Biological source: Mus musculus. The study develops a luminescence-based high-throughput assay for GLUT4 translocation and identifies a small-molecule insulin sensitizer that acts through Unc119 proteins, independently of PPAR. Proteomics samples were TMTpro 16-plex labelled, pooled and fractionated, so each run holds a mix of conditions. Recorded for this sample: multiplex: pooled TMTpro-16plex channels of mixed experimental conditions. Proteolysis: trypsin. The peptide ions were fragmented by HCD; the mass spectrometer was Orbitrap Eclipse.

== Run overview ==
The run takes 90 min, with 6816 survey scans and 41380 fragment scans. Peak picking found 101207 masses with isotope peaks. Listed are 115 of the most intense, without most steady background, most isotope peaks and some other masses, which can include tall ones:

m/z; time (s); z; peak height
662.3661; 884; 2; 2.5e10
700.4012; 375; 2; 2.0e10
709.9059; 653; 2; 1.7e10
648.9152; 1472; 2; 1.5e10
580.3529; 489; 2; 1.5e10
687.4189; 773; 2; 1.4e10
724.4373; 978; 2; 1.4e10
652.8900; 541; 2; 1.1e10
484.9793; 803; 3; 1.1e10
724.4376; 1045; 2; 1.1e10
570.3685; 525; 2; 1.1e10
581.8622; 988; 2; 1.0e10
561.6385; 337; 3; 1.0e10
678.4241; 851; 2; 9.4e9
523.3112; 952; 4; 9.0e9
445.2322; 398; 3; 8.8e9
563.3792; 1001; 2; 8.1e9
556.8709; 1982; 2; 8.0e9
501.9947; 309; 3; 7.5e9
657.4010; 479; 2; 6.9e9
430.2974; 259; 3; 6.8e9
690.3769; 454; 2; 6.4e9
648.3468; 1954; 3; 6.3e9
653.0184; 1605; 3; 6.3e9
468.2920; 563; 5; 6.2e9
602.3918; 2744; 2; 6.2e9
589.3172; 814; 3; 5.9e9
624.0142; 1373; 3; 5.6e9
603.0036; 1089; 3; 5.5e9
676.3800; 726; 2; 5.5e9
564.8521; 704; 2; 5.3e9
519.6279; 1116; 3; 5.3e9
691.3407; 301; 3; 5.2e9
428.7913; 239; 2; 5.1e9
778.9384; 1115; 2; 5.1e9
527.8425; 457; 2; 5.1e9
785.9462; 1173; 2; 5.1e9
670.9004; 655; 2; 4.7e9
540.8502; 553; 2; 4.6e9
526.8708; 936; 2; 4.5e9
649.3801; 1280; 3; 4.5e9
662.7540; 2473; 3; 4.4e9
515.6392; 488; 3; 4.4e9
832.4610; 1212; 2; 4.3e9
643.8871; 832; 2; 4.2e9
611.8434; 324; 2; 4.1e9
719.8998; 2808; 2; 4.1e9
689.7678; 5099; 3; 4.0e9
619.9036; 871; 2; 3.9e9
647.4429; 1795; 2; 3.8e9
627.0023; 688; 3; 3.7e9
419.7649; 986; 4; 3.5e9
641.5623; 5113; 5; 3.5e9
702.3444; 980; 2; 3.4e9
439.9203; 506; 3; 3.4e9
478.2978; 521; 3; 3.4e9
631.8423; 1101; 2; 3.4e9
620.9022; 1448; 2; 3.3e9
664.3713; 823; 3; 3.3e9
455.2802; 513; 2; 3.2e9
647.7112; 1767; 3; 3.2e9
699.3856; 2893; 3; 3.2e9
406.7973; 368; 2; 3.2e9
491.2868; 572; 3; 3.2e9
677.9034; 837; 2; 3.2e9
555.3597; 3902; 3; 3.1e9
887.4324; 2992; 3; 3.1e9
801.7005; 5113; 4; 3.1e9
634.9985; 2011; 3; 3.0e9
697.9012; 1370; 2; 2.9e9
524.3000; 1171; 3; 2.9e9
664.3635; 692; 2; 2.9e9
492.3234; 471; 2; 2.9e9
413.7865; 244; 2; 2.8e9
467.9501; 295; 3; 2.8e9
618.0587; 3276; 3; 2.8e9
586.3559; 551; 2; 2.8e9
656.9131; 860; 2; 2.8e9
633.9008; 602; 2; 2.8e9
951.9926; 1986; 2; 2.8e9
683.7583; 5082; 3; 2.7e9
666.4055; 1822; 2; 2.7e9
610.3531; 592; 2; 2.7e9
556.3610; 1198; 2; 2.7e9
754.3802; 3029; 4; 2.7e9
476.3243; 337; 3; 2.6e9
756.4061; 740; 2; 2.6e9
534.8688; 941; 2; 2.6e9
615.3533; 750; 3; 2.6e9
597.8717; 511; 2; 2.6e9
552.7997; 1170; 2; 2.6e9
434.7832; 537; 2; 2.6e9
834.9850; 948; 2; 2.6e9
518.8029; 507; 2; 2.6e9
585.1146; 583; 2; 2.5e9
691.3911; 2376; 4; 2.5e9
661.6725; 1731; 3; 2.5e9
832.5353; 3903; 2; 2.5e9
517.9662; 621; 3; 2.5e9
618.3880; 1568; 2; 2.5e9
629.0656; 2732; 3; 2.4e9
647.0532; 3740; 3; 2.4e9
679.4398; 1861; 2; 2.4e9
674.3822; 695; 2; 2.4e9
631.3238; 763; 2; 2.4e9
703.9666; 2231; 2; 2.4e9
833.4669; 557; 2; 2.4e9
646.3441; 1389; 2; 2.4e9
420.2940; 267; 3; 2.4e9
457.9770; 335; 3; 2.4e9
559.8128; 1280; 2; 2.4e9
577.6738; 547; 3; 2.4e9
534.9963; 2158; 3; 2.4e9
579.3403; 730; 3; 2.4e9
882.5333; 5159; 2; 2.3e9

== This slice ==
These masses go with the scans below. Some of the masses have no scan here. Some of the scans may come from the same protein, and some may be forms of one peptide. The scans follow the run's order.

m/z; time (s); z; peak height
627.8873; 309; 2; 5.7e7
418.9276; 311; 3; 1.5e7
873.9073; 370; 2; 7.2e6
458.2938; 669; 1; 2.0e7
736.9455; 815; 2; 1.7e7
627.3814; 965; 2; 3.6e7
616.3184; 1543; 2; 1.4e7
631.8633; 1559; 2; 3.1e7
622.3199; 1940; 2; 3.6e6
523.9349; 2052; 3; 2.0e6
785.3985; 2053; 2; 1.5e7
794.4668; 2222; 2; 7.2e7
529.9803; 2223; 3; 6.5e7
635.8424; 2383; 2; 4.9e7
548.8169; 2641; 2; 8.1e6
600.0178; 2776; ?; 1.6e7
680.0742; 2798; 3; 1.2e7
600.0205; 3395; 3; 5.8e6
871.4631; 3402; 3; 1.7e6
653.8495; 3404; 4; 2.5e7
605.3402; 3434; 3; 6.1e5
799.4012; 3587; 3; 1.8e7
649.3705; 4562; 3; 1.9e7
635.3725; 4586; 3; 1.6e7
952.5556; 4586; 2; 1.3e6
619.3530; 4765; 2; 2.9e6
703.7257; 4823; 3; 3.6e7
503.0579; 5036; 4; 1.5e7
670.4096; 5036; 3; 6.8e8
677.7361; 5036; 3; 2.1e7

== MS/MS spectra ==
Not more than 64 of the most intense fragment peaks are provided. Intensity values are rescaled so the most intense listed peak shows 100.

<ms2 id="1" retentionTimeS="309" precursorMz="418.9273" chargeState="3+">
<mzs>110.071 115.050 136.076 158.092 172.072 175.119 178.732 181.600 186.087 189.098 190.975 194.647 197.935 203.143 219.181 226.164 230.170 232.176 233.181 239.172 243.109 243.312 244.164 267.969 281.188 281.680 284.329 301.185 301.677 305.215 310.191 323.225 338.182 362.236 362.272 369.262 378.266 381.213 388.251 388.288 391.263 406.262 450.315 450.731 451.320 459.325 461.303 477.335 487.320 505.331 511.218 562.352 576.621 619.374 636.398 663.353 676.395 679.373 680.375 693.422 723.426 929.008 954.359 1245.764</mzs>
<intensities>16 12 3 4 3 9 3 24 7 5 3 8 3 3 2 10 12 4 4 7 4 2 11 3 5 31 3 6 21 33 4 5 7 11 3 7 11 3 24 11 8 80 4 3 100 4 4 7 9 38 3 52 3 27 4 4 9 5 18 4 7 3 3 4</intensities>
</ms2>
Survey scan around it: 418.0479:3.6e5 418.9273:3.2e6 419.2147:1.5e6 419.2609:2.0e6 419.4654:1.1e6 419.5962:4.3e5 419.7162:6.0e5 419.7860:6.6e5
Best hit: [TMTpro]-TVGGGQK[TMTpro] [near certain, 98%]
Protein: Multifunctional procollagen lysine hydroxylase and glycosyltransferase LH3 (Plod3, Q9R0E1)
What each peak is:
int. GG	115.050
int. GQ-CO	158.092
int. GGG	172.072
int. GQ	186.087
y1(2+)	226.164
int. GGQ	243.109
y2-NH3(2+)	281.680
intact tag	305.215
y3-NH3(2+)	310.191
a1	378.266
b1	406.262
y1	451.320
a2	477.335
b2-H2O	487.320
b2	505.331
b3	562.352
b4	619.374
y3	636.398
b5	676.395
y4	693.422

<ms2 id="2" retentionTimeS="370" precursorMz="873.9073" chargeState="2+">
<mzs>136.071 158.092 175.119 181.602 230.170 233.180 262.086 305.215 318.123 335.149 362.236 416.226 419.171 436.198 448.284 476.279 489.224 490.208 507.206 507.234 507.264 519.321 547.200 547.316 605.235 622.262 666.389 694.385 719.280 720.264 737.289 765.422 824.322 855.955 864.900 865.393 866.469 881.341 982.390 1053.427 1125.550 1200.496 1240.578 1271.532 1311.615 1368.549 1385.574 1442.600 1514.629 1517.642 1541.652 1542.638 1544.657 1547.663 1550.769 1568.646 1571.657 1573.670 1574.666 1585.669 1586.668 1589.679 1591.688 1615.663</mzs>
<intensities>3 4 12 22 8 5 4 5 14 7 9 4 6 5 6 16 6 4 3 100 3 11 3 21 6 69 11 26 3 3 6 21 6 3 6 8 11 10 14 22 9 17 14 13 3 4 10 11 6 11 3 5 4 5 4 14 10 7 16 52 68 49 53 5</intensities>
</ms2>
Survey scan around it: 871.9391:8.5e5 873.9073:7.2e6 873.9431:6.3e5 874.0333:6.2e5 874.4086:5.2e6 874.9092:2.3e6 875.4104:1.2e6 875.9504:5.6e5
Best hit: [TMTpro]-GNAFATGSDDATC[Carbamidomethyl]R [near certain, 99%]
Protein: Guanine nucleotide-binding protein G(I)/G(S)/G(T) subunit beta-1 (Gnb1, P62874)
What each peak is:
y1-NH3	158.092
y1	175.119
int. TC[Carbamidomethyl]	262.086
intact tag	305.215
y2-NH3	318.123
y2	335.149
b1	362.236
y3-NH3	419.171
y3	436.198
a2	448.284
b2	476.279
y4-H2O	489.224
y4-NH3	490.208
y4	507.234
a3	519.321
b3	547.316
y5-NH3	605.235
y5	622.262
a4	666.389
b4	694.385
y6-H2O	719.280
y6-NH3	720.264
y6	737.289
b5	765.422
y7	824.322
precursor-H2O(2+)	864.900
precursor-NH3(2+)	865.393
b6	866.469
y8	881.341
y9	982.390
y10	1053.427
b9	1125.550
y11	1200.496
b10	1240.578
y12	1271.532
b11	1311.615
y13-NH3	1368.549
y13	1385.574

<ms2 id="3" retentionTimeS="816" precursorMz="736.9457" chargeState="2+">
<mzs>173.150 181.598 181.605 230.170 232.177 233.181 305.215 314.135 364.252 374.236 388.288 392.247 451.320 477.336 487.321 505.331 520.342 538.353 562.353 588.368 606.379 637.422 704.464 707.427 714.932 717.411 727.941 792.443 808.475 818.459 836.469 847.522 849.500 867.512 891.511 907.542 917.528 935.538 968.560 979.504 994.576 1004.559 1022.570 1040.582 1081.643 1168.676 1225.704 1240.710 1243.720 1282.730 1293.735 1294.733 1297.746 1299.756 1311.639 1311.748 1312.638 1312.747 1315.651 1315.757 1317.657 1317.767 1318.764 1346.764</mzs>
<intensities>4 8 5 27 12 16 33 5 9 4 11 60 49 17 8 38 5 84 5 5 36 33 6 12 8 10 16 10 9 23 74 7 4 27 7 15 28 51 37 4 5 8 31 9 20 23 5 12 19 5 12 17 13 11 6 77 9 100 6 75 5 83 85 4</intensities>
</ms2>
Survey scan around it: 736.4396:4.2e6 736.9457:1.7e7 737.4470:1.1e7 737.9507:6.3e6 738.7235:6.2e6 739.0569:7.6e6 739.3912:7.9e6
Best hit: [TMTpro]-SLTETVSK[TMTpro] [near certain, 99%]
Protein: Actin-histidine N-methyltransferase (Setd3, Q91WC0)
What each peak is:
intact tag	305.215
a1	364.252
b1	392.247
y1	451.320
a2	477.336
b2-H2O	487.321
b2	505.331
y2-H2O	520.342
y2	538.353
b3-H2O	588.368
b3	606.379
y3	637.422
b4-H2O	717.411
precursor-H2O(2+)	727.941
a5	808.475
b5-H2O	818.459
b5	836.469
y5-H2O	849.500
y5	867.512
a6	907.542
b6-H2O	917.528
b6	935.538
y6	968.560
a7	994.576
b7-H2O	1004.559
b7	1022.570
y7	1081.643

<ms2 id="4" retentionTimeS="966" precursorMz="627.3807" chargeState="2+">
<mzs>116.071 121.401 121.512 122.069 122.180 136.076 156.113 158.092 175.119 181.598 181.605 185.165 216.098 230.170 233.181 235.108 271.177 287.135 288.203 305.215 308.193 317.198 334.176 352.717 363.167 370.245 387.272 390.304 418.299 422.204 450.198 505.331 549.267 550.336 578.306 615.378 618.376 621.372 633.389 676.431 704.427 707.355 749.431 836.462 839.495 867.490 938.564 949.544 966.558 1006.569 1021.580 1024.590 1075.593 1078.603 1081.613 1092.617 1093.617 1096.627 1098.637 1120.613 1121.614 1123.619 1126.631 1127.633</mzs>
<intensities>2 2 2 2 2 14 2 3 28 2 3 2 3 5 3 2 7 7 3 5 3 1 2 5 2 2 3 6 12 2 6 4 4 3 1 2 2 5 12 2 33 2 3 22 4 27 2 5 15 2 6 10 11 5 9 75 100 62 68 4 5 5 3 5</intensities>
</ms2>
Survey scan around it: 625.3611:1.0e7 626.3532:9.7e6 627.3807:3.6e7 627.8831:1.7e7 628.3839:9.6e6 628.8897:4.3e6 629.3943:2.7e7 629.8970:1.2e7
Best hit: [TMTpro]-ISQAYVIR [near certain, 99%]
Protein: Multifunctional procollagen lysine hydroxylase and glycosyltransferase LH3 (Plod3, Q9R0E1)
What each peak is:
imm. Y	136.076
y1-NH3	158.092
y1	175.119
y2-NH3	271.177
int. SQA	287.135
y2	288.203
intact tag	305.215
int. AYV	334.176
int. QAY	363.167
y3-NH3	370.245
y3	387.272
a1	390.304
b1	418.299
int. SQAY	450.198
b2	505.331
y4	550.336
b3-H2O	615.378
precursor-H2O(2+)	618.376
y5	621.372
b3	633.389
a4	676.431
b4	704.427
y6	749.431
y7	836.462
a5	839.495
b5	867.490
a6	938.564
b6	966.558

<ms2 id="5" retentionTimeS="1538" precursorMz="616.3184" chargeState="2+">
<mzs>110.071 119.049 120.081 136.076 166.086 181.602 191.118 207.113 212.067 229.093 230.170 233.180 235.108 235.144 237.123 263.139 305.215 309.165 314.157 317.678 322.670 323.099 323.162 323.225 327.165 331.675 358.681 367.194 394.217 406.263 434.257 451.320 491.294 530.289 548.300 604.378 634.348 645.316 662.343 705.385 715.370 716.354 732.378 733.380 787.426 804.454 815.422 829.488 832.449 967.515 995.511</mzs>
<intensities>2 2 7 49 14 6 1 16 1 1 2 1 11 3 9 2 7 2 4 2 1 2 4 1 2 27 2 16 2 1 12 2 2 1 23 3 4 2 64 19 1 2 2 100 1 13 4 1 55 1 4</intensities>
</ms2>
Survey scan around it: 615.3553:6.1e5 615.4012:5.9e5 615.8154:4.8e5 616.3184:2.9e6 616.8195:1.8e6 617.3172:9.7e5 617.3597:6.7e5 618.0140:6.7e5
Best hit: [TMTpro]-ENNAVYAF [near certain, 99%]
Protein: Adapter Sh3bgrl (Sh3bgrl, Q9JJU8)
What each peak is:
imm. F	120.081
imm. Y	136.076
y1	166.086
int. YA-CO	207.113
int. NN	229.093
int. YA	235.108
int. VY-CO	235.144
y2	237.123
int. VY	263.139
intact tag	305.215
a1	406.263
b1	434.257
b2-H2O	530.289
b2	548.300
a3	634.348
b3-NH3	645.316
b3	662.343
a4	705.385
b4-H2O	715.370
b4-NH3	716.354
b4	733.380
a5	804.454
b5-NH3	815.422
b5	832.449
a6	967.515
b6	995.511

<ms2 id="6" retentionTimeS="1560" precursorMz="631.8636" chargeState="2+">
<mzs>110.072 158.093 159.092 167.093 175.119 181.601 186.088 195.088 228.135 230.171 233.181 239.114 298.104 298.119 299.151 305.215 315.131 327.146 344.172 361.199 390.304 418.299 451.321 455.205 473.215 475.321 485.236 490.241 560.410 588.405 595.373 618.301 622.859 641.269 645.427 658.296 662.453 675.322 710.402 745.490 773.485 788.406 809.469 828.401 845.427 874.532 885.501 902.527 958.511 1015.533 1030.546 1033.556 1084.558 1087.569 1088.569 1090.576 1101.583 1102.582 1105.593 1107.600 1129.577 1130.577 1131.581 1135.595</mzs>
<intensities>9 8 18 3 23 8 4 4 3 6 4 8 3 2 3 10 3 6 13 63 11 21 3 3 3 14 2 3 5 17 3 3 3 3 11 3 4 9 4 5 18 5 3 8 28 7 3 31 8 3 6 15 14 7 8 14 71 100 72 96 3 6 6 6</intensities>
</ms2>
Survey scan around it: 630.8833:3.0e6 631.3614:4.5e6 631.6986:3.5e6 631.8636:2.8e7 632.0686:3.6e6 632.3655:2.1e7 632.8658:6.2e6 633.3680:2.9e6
Best hit: [TMTpro]-LGLGQEWR [near certain, 99%]
Protein: Multifunctional procollagen lysine hydroxylase and glycosyltransferase LH3 (Plod3, Q9R0E1)
What each peak is:
y1-NH3	158.093
imm. W	159.092
y1	175.119
int. GLG	228.135
intact tag	305.215
int. GQE	315.131
y2-NH3	344.172
y2	361.199
a1	390.304
b1	418.299
y3-NH3	473.215
b2	475.321
y3	490.241
a3	560.410
b3	588.405
y4	618.301
precursor-H2O(2+)	622.859
b4	645.427
y5-NH3	658.296
y5	675.322
a5	745.490
b5	773.485
y6	788.406
y7-NH3	828.401
y7	845.427
a6	874.532
b6-NH3	885.501
b6	902.527

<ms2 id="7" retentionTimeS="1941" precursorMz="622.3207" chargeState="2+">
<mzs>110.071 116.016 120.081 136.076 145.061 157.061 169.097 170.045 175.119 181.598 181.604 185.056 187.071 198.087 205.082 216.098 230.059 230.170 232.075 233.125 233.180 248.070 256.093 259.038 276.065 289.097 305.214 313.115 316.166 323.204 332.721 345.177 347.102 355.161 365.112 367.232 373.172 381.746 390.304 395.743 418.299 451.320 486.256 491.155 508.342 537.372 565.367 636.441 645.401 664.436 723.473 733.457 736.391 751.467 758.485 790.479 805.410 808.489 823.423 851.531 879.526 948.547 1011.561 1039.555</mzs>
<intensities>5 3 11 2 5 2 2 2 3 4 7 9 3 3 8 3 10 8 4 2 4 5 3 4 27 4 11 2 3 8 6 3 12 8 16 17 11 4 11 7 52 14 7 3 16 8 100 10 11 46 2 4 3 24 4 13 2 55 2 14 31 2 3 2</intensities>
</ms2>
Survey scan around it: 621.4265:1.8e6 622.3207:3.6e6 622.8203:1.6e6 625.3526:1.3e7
Best hit: [TMTpro]-LFVSGAC[Carbamidomethyl]DA [near certain, 99%]
Protein: Guanine nucleotide-binding protein G(I)/G(S)/G(T) subunit beta-1 (Gnb1, P62874)
What each peak is:
imm. F	120.081
int. SG	145.061
y2-H2O	187.071
int. SGA-H2O	198.087
y2	205.082
int. SGA	216.098
int. AC[Carbamidomethyl]	232.075
int. C[Carbamidomethyl]D-CO	248.070
int. C[Carbamidomethyl]D	276.065
int. GAC[Carbamidomethyl]	289.097
intact tag	305.214
y3-H2O	347.102
y3	365.112
a1	390.304
b1	418.299
a2	537.372
b2	565.367
a3	636.441
b3	664.436
a4	723.473
b4-H2O	733.457
b4	751.467
b5-H2O	790.479
b5	808.489
a6	851.531
b6	879.526
a7	1011.561
b7	1039.555

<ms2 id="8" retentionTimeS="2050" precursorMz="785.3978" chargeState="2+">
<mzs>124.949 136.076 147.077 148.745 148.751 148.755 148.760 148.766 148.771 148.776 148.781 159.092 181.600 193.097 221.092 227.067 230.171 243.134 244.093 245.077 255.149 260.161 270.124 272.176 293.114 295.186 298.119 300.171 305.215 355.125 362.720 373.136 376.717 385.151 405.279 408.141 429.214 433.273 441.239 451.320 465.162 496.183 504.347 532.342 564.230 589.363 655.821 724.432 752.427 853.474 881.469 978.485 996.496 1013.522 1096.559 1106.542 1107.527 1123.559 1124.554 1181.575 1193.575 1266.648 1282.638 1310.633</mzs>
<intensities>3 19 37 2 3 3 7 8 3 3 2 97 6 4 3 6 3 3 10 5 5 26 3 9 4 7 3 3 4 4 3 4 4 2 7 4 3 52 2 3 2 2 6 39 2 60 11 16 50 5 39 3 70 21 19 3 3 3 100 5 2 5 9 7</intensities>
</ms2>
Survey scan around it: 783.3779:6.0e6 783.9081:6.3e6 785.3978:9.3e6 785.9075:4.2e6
Best hit: [TMTpro]-QVGYEDQWLQ [near certain, 99%]
Protein: Multifunctional procollagen lysine hydroxylase and glycosyltransferase LH3 (Plod3, Q9R0E1)
What each peak is:
imm. Y	136.076
y1	147.077
imm. W	159.092
int. GY-CO	193.097
int. GY	221.092
int. ED-H2O	227.067
y2-NH3	243.134
int. DQ	244.093
int. ED	245.077
y2	260.161
int. WL-CO	272.176
int. YE	293.114
int. WL	300.171
intact tag	305.215
int. EDQ-H2O	355.125
int. EDQ	373.136
a1	405.279
int. YED	408.141
y3-NH3	429.214
b1	433.273
int. GYED	465.162
a2	504.347
b2	532.342
b3	589.363
a4	724.432
b4	752.427
a5	853.474
b5	881.469
b6-H2O	978.485
b6	996.496
a7	1096.559
b7-H2O	1106.542
b7-NH3	1107.527
b7	1124.554
a8	1282.638
b8	1310.633

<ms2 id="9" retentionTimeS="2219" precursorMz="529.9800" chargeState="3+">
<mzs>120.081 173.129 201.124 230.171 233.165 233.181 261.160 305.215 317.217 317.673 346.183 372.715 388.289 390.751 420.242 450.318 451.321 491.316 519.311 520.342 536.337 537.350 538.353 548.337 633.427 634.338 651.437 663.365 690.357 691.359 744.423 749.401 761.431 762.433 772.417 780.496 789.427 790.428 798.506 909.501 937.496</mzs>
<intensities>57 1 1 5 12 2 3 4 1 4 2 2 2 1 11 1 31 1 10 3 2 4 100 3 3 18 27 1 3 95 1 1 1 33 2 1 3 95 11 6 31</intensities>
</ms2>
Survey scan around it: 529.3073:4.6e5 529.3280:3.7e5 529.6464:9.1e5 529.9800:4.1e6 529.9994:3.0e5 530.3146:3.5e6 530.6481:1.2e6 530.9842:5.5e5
Best hit: [TMTpro]-DVDGVFLSK[TMTpro] [near certain, 99%]
What each peak is:
imm. F	120.081
int. LS-CO	173.129
int. LS	201.124
int. FL-CO	233.165
int. FL	261.160
intact tag	305.215
y3-H2O(2+)	317.217
y4-H2O(2+)	390.751
b1	420.242
y1	451.321
a2	491.316
b2	519.311
y2-H2O	520.342
y2	538.353
y3-H2O	633.427
b3	634.338
y3	651.437
a4	663.365
b4	691.359
a5	762.433
b5-H2O	772.417
y4-H2O	780.496
b5	790.428
y4	798.506
a6	909.501
b6	937.496

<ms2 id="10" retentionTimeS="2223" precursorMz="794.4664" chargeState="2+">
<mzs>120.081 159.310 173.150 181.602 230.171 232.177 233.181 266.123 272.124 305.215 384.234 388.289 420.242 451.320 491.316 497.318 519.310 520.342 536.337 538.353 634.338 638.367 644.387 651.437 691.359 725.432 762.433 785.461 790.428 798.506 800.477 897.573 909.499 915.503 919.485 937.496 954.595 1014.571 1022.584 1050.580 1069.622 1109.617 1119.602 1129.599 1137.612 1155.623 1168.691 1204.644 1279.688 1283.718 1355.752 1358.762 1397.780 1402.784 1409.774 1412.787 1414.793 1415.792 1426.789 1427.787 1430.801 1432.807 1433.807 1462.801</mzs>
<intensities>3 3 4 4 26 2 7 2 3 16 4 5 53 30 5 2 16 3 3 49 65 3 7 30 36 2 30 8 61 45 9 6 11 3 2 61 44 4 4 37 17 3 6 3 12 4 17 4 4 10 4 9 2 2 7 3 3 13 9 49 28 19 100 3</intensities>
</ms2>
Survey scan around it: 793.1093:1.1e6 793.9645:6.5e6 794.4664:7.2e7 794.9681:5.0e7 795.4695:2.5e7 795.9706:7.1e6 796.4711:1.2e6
Same neutral mass as scan 9, at another charge and at about the same time. The peaks in common include that scan's b3, b4, b5, b6, y1, y2, y3 and y4.
Best hit: [TMTpro]-DVDGVFLSK[TMTpro] [near certain, 99%]
What each peak is:
imm. F	120.081
int. VDG	272.124
intact tag	305.215
b1	420.242
y1	451.320
a2	491.316
b2	519.310
y2-H2O	520.342
y2	538.353
b3	634.338
y3	651.437
b4	691.359
a5	762.433
precursor-H2O(2+)	785.461
b5	790.428
y4	798.506
y5	897.573
a6	909.499
b6-H2O	919.485
b6	937.496
y6	954.595
a7	1022.584
b7	1050.580
y7	1069.622
a8	1109.617
b8-H2O	1119.602
b8	1137.612
y8	1168.691

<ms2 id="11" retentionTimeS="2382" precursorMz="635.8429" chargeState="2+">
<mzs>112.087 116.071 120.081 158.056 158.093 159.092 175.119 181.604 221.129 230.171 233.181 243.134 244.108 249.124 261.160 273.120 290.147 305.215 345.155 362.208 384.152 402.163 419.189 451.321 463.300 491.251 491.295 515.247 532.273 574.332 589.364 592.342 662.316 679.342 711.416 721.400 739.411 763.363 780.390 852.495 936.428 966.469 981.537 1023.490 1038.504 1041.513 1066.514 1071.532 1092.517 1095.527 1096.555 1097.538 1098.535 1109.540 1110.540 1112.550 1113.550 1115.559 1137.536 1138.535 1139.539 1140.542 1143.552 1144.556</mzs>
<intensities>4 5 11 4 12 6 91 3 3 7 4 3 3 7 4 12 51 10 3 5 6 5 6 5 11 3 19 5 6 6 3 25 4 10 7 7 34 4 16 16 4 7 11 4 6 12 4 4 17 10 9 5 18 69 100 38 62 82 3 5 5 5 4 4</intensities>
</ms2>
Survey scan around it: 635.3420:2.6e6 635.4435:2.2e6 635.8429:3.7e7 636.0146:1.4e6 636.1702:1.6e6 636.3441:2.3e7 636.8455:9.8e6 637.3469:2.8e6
Best hit: [TMTpro]-WTFLEDR [near certain, 99%]
Protein: Actin-histidine N-methyltransferase (Setd3, Q91WC0)
What each peak is:
imm. R-NH3	112.087
imm. F	120.081
y1-NH3	158.093
imm. W	159.092
y1	175.119
int. TF-CO	221.129
int. LE	243.134
int. TF	249.124
int. FL	261.160
y2-NH3	273.120
y2	290.147
intact tag	305.215
int. TFL	362.208
y3-NH3	402.163
y3	419.189
a1	463.300
int. TFLE	491.251
b1	491.295
y4-NH3	515.247
y4	532.273
b2-H2O	574.332
b2	592.342
y5-NH3	662.316
y5	679.342
a3	711.416
b3-H2O	721.400
b3	739.411
y6-NH3	763.363
y6	780.390
b4	852.495
b5	981.537
b6	1096.555

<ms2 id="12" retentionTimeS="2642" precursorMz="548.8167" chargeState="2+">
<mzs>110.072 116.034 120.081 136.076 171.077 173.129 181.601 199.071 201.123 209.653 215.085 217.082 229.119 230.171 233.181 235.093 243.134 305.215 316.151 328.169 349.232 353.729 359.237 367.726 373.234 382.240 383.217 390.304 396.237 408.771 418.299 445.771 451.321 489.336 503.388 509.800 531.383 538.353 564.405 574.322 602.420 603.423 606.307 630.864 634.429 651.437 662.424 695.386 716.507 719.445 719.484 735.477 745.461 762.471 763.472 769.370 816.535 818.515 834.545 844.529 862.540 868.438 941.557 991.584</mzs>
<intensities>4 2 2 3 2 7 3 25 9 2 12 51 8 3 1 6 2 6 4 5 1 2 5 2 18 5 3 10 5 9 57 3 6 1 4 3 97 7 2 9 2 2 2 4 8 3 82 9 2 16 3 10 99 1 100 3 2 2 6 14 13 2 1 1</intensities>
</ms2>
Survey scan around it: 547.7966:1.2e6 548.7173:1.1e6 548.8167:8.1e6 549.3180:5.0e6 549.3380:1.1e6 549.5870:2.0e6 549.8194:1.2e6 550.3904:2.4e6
Best hit: [TMTpro]-LLMTVES [near certain, 99%]
Protein: Actin-histidine N-methyltransferase (Setd3, Q91WC0)
What each peak is:
int. TV-CO	173.129
int. TV	201.123
y2-H2O	217.082
int. VE	229.119
y2	235.093
intact tag	305.215
y3-H2O	316.151
a1	390.304
b1	418.299
a2	503.388
b2	531.383
a3	634.429
b3	662.424
a4	735.477
b4-H2O	745.461
b4	763.472
a5	834.545
b5-H2O	844.529
b5	862.540
b6	991.584

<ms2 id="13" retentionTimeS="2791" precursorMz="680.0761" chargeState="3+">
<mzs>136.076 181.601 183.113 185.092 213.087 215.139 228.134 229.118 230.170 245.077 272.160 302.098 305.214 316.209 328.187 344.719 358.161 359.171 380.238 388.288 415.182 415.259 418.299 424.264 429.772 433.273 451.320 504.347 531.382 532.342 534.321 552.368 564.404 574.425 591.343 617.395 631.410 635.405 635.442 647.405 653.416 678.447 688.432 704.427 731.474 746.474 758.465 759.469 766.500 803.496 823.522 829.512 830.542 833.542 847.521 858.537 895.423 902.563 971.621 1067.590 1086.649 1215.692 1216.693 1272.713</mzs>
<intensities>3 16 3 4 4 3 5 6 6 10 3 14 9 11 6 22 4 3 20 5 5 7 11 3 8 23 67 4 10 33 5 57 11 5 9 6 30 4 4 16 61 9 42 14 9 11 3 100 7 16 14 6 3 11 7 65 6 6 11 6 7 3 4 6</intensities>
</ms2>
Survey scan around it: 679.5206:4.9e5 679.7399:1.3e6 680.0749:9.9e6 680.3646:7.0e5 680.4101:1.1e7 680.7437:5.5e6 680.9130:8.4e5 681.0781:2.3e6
Best hit: [TMTpro]-QVVGAVIDEGLTTK[TMTpro] [near certain, 99%]
Protein: Uncharacterized protein C11orf98 homolog (Q9D937)
What each peak is:
int. LT	215.139
int. VGA	228.134
int. ID	229.118
int. DE	245.077
int. GLT	272.160
int. DEG	302.098
intact tag	305.214
int. VID	328.187
int. IDE	358.161
int. IDEG	415.182
b1	433.273
y1	451.320
a2	504.347
b2	532.342
y2	552.368
b3	631.410
y3-H2O	635.405
y3	653.416
b4	688.432
a5	731.474
b5	759.469
y4	766.500
y5	823.522
a6	830.542
b6	858.537
b7	971.621
y7	1067.590
b8	1086.649
b9	1215.692
b9 isotope	1216.693
b10	1272.713

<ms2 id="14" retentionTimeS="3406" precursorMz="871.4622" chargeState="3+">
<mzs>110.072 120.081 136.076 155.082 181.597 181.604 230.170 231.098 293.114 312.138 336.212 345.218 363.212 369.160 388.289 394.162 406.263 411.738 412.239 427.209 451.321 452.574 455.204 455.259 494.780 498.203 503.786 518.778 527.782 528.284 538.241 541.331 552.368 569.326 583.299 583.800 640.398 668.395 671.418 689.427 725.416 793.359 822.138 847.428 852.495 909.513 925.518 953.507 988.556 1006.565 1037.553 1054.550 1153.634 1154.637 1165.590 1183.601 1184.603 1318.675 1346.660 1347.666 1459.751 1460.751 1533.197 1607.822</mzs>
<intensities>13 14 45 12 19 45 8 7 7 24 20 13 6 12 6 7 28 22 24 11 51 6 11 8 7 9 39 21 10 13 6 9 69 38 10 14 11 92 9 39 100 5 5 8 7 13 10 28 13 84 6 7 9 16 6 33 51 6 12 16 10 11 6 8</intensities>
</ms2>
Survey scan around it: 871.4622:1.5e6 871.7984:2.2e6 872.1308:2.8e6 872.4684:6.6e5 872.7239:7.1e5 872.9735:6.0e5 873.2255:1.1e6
Best hit: [TMTpro]-TYVGPMTEYLFPGYHTK[TMTpro] [near certain, 99%]
Protein: Multifunctional procollagen lysine hydroxylase and glycosyltransferase LH3 (Plod3, Q9R0E1)
What each peak is:
imm. H	110.072
imm. F	120.081
imm. Y	136.076
int. GP	155.082
int. TE	231.098
int. EY	293.114
y3-H2O(2+)	336.212
y3(2+)	345.218
int. TEY	394.162
b1	406.263
y1	451.321
int. PGYH	455.204
y5(2+)	455.259
y6-H2O(2+)	494.780
y6(2+)	503.786
a2	541.331
y2	552.368
b2	569.326
a3	640.398
b3	668.395
y3-H2O	671.418
y3	689.427
b4	725.416
y4	852.495
y5	909.513
a6	925.518
b6	953.507
y6-H2O	988.556
y6	1006.565
b7	1054.550
y7	1153.634
b8-H2O	1165.590
b8	1183.601
a9	1318.675
b9	1346.660
b9 isotope	1347.666
b10	1459.751
b10 isotope	1460.751

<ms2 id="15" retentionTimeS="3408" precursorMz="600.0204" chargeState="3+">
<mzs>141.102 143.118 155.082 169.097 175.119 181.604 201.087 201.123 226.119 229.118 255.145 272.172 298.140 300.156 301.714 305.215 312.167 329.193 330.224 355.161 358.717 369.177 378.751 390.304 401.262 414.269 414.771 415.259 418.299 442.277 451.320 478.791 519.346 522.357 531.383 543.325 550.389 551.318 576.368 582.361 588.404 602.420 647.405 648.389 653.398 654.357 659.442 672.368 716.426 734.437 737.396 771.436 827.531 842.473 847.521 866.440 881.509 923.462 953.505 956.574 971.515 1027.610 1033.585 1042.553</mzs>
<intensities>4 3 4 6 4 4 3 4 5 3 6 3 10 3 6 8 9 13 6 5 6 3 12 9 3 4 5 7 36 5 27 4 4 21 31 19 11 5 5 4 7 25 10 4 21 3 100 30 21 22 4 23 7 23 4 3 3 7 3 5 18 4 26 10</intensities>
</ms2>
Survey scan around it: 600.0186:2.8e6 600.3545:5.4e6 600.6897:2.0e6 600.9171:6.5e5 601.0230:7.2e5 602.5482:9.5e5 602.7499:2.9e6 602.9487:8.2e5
Best hit: [TMTpro]-LLAGPAEAVETLGPR [near certain, 99%]
Protein: Alanyl-tRNA editing protein Aarsd1 (Aarsd1, Q3THG9)
What each peak is:
int. PA-CO	141.102
int. GP	155.082
int. PA	169.097
y1	175.119
int. AE	201.087
int. VE-CO	201.123
int. AGP	226.119
int. VE	229.118
y2-NH3	255.145
y2	272.172
int. PAE	298.140
int. EAV	300.156
intact tag	305.215
y3-NH3	312.167
y3	329.193
int. GPAE	355.161
int. PAEA	369.177
a1	390.304
b1	418.299
y4	442.277
b2	531.383
y5	543.325
b3	602.420
y6-H2O	654.357
b4	659.442
y6	672.368
y7	771.436
b6	827.531
y8	842.473
y9-H2O	953.505
b7	956.574
y9	971.515
b8	1027.610
y10	1042.553

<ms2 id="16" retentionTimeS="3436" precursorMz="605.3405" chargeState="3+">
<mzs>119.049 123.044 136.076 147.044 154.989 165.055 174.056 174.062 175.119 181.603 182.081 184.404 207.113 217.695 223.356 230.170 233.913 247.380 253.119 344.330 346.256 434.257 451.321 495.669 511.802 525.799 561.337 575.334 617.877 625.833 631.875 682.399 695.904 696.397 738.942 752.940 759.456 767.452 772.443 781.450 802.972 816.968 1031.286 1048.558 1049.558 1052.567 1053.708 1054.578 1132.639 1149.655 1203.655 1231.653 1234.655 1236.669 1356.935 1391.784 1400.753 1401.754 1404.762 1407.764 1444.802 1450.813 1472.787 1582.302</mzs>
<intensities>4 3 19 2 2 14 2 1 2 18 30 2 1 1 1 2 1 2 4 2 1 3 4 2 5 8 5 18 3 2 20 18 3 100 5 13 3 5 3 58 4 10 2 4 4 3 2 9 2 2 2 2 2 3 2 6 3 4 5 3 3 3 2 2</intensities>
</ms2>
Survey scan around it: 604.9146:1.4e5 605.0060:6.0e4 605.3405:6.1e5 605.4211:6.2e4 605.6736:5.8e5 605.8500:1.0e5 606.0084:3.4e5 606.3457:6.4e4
Best hit: [TMTpro]-EYRPSLVLELGAY [near certain, 99%]
Protein: Catechol O-methyltransferase (Comt, O88587)
What each peak is:
imm. Y	136.076
y1	182.081
y2	253.119
b1	434.257
b6(2+)	525.799
b7(2+)	575.334
b8(2+)	631.875
b9(2+)	696.397
b10(2+)	752.940
b11-H2O(2+)	772.443
b11(2+)	781.450
b12(2+)	816.968
b7-NH3	1132.639
b7	1149.655
b9	1391.784

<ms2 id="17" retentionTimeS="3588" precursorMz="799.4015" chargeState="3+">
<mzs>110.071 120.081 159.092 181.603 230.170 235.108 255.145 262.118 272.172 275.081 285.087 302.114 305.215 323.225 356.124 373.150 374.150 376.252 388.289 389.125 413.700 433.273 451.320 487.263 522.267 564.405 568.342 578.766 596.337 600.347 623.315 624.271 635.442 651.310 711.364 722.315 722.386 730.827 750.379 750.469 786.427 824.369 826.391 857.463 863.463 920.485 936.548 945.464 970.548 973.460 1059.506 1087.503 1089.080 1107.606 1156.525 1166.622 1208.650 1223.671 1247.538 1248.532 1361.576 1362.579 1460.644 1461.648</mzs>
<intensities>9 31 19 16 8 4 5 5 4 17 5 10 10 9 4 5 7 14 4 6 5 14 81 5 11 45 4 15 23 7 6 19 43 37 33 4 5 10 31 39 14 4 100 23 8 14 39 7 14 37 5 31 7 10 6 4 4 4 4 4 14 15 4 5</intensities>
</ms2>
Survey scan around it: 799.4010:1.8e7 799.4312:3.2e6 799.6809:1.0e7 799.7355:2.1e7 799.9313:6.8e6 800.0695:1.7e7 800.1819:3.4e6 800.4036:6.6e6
Best hit: [TMTpro]-AGYDDFNC[Carbamidomethyl]NVWDALK[TMTpro] [near certain, 99%]
Protein: Guanine nucleotide-binding protein G(I)/G(S)/G(T) subunit beta-1 (Gnb1, P62874)
What each peak is:
imm. F	120.081
imm. W	159.092
int. FN	262.118
int. NC[Carbamidomethyl]	275.081
int. WD	302.114
intact tag	305.215
int. WDA	373.150
int. C[Carbamidomethyl]NV	374.150
b1	376.252
int. NC[Carbamidomethyl]N	389.125
b2	433.273
y1	451.320
y2	564.405
a3	568.342
b3	596.337
y3	635.442
b4	711.364
y4	750.469
b5	826.391
y5	936.548
a6	945.464
b6	973.460
a7	1059.506
b7	1087.503
b8	1247.538
b8 isotope	1248.532
b9	1361.576
b9 isotope	1362.579
b10	1460.644
b10 isotope	1461.648

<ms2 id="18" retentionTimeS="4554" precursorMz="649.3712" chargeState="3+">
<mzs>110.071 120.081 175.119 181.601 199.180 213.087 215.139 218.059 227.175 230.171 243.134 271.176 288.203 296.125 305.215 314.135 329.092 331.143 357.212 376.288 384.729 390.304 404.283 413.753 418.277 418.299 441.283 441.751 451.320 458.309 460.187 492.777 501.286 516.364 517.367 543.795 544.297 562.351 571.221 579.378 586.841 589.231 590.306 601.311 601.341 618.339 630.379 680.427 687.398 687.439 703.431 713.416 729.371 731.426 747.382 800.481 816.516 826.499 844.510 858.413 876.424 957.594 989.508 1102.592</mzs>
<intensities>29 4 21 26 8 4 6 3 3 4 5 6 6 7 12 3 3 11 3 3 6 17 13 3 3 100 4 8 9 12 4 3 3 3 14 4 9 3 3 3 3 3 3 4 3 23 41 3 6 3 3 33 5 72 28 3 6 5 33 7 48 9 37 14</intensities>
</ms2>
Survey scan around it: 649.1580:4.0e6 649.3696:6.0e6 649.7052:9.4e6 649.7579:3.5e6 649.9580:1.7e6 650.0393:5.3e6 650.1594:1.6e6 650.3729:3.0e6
Best hit: [TMTpro]-LPDTLLLEEC[Carbamidomethyl]GLLR [near certain, 99%]
Protein: Catechol O-methyltransferase (Comt, O88587)
What each peak is:
y1	175.119
int. LL-CO	199.180
int. PD	213.087
int. TL	215.139
int. C[Carbamidomethyl]G	218.059
int. LL	227.175
int. LE	243.134
y2-NH3	271.176
y2	288.203
int. PDT-H2O	296.125
intact tag	305.215
int. PDT	314.135
int. C[Carbamidomethyl]GL	331.143
a1	390.304
b1	418.299
y4-NH3	441.283
y4	458.309
int. EC[Carbamidomethyl]GL	460.187
y5-NH3	601.311
y5	618.339
b3	630.379
a4	703.431
b4-H2O	713.416
y6-H2O	729.371
b4	731.426
y6	747.382
a5	816.516
b5-H2O	826.499
b5	844.510
y7-H2O	858.413
y7	876.424
b6	957.594
y8	989.508
y9	1102.592

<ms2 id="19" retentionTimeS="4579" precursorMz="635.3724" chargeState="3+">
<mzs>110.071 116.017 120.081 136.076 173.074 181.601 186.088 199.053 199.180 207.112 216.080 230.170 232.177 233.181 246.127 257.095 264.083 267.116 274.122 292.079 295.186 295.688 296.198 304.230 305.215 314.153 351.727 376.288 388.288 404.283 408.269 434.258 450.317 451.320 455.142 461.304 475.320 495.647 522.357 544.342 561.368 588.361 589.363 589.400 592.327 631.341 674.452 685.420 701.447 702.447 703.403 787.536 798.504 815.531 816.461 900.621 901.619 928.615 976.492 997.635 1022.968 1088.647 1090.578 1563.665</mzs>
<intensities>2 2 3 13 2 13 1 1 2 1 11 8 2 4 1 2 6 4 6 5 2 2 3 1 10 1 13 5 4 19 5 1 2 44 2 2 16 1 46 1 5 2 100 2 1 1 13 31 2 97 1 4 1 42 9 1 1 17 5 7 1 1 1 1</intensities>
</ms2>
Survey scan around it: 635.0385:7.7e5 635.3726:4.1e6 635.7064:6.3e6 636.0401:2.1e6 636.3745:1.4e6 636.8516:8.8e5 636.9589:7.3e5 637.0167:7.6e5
Best hit: [TMTpro]-VANLLLC[Carbamidomethyl]MYAK[TMTpro] [near certain, 99%]
Protein: Ragulator complex protein LAMTOR2 (Lamtor2, Q9JHS3)
What each peak is:
imm. Y	136.076
int. AN	186.088
int. LC[Carbamidomethyl]-CO	246.127
int. C[Carbamidomethyl]M-CO	264.083
int. LC[Carbamidomethyl]	274.122
int. C[Carbamidomethyl]M	292.079
intact tag	305.215
a1	376.288
b1	404.283
y1	451.320
int. C[Carbamidomethyl]MY	455.142
b2	475.320
y2	522.357
a3	561.368
b3	589.363
a4	674.452
y3	685.420
b4	702.447
a5	787.536
b5-NH3	798.504
b5	815.531
y4	816.461
a6	900.621
a6 isotope	901.619
b6	928.615
y5	976.492
b7	1088.647

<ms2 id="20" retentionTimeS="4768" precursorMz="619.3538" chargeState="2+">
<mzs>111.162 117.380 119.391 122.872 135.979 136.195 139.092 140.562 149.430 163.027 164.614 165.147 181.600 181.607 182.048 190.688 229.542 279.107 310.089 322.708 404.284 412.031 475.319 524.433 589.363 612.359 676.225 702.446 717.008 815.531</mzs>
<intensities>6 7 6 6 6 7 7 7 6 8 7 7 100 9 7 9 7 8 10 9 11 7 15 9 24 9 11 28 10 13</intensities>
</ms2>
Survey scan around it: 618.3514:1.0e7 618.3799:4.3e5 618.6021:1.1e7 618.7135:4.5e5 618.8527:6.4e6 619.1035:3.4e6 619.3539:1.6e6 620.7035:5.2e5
Relative to scan 19, the neutral mass is about 666.40 Da lighter. The peaks in common include scan 19's b1, b2, b3, b4 and b5. Shifted by that mass: scan 19's y5 to 310.089 (y2 here).
Best hit: [TMTpro]-VANLLLC[Carbamidomethyl]M [near certain, 99%]
Protein: Ragulator complex protein LAMTOR2 (Lamtor2, Q9JHS3)
What each peak is:
y2	310.089
b1	404.284
b2	475.319
b3	589.363
b4	702.446
b5	815.531

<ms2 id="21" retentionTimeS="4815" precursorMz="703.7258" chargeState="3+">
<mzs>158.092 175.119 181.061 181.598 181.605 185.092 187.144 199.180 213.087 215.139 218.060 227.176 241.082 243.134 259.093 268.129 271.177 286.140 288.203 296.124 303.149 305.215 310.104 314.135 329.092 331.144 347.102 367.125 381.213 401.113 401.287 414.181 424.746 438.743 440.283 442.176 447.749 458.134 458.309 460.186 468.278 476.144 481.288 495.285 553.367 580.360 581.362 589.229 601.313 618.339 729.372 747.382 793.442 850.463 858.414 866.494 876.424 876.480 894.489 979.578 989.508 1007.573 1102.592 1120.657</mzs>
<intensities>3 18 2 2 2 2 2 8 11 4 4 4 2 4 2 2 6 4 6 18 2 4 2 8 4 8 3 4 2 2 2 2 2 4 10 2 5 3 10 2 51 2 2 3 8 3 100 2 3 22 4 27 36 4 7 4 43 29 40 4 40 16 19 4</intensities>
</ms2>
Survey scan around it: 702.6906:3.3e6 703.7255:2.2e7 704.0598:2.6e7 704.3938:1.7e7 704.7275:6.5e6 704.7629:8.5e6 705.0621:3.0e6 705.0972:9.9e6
Against scan 18, this peptide measures about 163.06 Da heavier. Shared peaks include that scan's y1, y2, y4, y5, y6, y7, y8 and y9. Moved by the same mass: scan 18's b1 to 581.362 (b2 here), b3 to 793.442 (b4 here), b4 to 894.489 (b5 here), b5 to 1007.573 (b6 here), b6 to 1120.657 (b7 here).
Best hit: [TMTpro]-YLPDTLLLEEC[Carbamidomethyl]GLLR [near certain, 99%]
Protein: Catechol O-methyltransferase (Comt, O88587)
What each peak is:
y1-NH3	158.092
y1	175.119
int. PD-CO	185.092
int. TL-CO	187.144
int. LL-CO	199.180
int. PD	213.087
int. TL	215.139
int. C[Carbamidomethyl]G	218.060
int. LL	227.176
int. EE-H2O	241.082
int. LE	243.134
int. EE	259.093
y2-NH3	271.177
y2	288.203
int. PDT-H2O	296.124
intact tag	305.215
int. PDT	314.135
int. EC[Carbamidomethyl]G-H2O	329.092
int. C[Carbamidomethyl]GL	331.144
int. EC[Carbamidomethyl]G	347.102
y3	401.287
a1	440.283
y4	458.309
int. EC[Carbamidomethyl]GL	460.186
b1	468.278
int. EEC[Carbamidomethyl]G	476.144
a2	553.367
b2	581.362
y5-NH3	601.313
y5	618.339
y6-H2O	729.372
y6	747.382
b4	793.442
y7-H2O	858.414
a5	866.494
y7	876.424
b5-H2O	876.480
b5	894.489
a6	979.578
y8	989.508
b6	1007.573
y9	1102.592
b7	1120.657

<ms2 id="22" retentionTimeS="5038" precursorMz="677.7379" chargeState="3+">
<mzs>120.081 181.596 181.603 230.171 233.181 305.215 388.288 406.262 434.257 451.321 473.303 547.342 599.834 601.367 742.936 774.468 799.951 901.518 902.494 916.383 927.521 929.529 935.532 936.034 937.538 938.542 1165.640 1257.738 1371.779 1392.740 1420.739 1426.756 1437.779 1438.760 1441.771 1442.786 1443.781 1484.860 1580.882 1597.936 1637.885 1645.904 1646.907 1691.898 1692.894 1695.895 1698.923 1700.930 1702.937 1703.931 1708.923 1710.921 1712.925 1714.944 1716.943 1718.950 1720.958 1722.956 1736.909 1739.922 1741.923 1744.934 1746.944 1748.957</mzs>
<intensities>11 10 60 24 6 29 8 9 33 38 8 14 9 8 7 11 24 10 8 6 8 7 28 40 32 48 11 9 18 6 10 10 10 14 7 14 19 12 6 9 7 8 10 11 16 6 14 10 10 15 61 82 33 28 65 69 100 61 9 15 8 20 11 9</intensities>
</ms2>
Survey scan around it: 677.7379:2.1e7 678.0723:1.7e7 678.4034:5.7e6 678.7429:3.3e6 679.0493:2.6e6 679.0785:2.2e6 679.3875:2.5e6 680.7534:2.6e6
Best hit: not identified

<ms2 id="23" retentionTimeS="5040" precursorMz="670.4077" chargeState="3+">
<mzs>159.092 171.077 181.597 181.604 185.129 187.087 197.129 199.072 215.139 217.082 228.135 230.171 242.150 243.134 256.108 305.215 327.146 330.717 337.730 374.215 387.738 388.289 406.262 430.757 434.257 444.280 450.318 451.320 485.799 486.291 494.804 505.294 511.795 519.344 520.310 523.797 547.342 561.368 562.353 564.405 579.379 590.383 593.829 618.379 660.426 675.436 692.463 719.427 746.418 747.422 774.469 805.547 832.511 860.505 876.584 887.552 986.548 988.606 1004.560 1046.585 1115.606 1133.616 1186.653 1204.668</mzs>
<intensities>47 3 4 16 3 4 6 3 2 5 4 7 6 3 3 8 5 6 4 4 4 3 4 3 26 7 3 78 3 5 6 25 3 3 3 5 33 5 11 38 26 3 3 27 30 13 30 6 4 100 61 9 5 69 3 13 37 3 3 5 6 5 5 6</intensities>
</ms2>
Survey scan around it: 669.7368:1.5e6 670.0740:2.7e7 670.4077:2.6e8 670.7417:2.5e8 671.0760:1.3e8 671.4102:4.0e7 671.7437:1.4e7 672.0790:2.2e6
Best hit: [TMTpro]-EILNLTSELLQK[TMTpro] [near certain, 99%]
Protein: Actin-histidine N-methyltransferase (Setd3, Q91WC0)
What each peak is:
int. LT-H2O	197.129
int. SE-H2O	199.072
int. LT	215.139
int. SE	217.082
int. LN	228.135
int. LQ	242.150
int. EL	243.134
intact tag	305.215
a1	406.262
b1	434.257
y1	451.320
a2	519.344
b2	547.342
y2-H2O	561.368
y2-NH3	562.353
y2	579.379
y8(2+)	618.379
b3	660.426
y3-NH3	675.436
y3	692.463
b4	774.469
y4	805.547
b5	887.552
b6	988.606
b8	1204.668

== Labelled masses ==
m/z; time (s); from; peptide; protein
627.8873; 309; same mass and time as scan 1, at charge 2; [TMTpro]-TVGGGQK[TMTpro]; Plod3
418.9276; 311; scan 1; [TMTpro]-TVGGGQK[TMTpro]; Plod3
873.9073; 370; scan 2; [TMTpro]-GNAFATGSDDATC[Carbamidomethyl]R; Gnb1
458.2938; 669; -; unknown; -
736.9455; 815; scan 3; [TMTpro]-SLTETVSK[TMTpro]; Setd3
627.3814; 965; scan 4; [TMTpro]-ISQAYVIR; Plod3
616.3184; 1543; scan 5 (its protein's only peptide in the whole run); [TMTpro]-ENNAVYAF; Sh3bgrl (rests on one peptide)
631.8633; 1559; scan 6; [TMTpro]-LGLGQEWR; Plod3
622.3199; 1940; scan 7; [TMTpro]-LFVSGAC[Carbamidomethyl]DA; Gnb1
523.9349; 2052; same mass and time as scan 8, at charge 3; [TMTpro]-QVGYEDQWLQ; Plod3
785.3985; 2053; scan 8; [TMTpro]-QVGYEDQWLQ; Plod3
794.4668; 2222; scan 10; [TMTpro]-DVDGVFLSK[TMTpro]; -
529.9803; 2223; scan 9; [TMTpro]-DVDGVFLSK[TMTpro]; -
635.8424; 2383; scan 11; [TMTpro]-WTFLEDR; Setd3
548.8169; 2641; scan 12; [TMTpro]-LLMTVES; Setd3
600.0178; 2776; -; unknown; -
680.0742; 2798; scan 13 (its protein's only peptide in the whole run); [TMTpro]-QVVGAVIDEGLTTK[TMTpro]; Uncharacterized protein C11orf98 homolog (Q9D937) (rests on one peptide)
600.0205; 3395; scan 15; [TMTpro]-LLAGPAEAVETLGPR; Aarsd1
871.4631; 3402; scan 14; [TMTpro]-TYVGPMTEYLFPGYHTK[TMTpro]; Plod3
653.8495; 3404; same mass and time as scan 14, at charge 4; [TMTpro]-TYVGPMTEYLFPGYHTK[TMTpro]; Plod3
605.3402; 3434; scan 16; [TMTpro]-EYRPSLVLELGAY; Comt
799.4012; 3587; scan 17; [TMTpro]-AGYDDFNC[Carbamidomethyl]NVWDALK[TMTpro]; Gnb1
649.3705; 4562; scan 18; [TMTpro]-LPDTLLLEEC[Carbamidomethyl]GLLR; Comt
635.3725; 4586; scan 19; [TMTpro]-VANLLLC[Carbamidomethyl]MYAK[TMTpro]; Lamtor2
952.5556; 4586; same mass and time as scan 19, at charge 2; [TMTpro]-VANLLLC[Carbamidomethyl]MYAK[TMTpro]; Lamtor2
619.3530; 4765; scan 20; [TMTpro]-VANLLLC[Carbamidomethyl]M; Lamtor2
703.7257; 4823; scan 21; [TMTpro]-YLPDTLLLEEC[Carbamidomethyl]GLLR; Comt
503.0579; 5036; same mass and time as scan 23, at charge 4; [TMTpro]-EILNLTSELLQK[TMTpro]; Setd3
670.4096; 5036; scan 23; [TMTpro]-EILNLTSELLQK[TMTpro]; Setd3
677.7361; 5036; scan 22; unknown; -

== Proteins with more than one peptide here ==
- Scans 1, 4, 6, 8 and 14: 5 peptides of Multifunctional procollagen lysine hydroxylase and glycosyltransferase LH3 (Plod3, Q9R0E1). These scans cover residues 72-79, 86-92, 464-471, 619-628 and 632-648 of its 741 residues.
- Scans 2, 7 and 17: 3 peptides of Guanine nucleotide-binding protein G(I)/G(S)/G(T) subunit beta-1 (Gnb1, P62874). These scans cover residues 198-206, 238-251 and 287-301 of its 340 residues.
- Scans 3, 11, 12 and 23: 4 peptides of Actin-histidine N-methyltransferase (Setd3, Q91WC0). These scans cover residues 24-35, 127-133, 427-433 and 537-544 of its 594 residues.
- Scans 16, 18 and 21: 3 peptides of Catechol O-methyltransferase (Comt, O88587). These scans cover residues 99-111 and 190-204 of its 265 residues.
- Scans 19 and 20: 2 peptides of Ragulator complex protein LAMTOR2 (Lamtor2, Q9JHS3). These scans cover residues 86-96 of its 125 residues.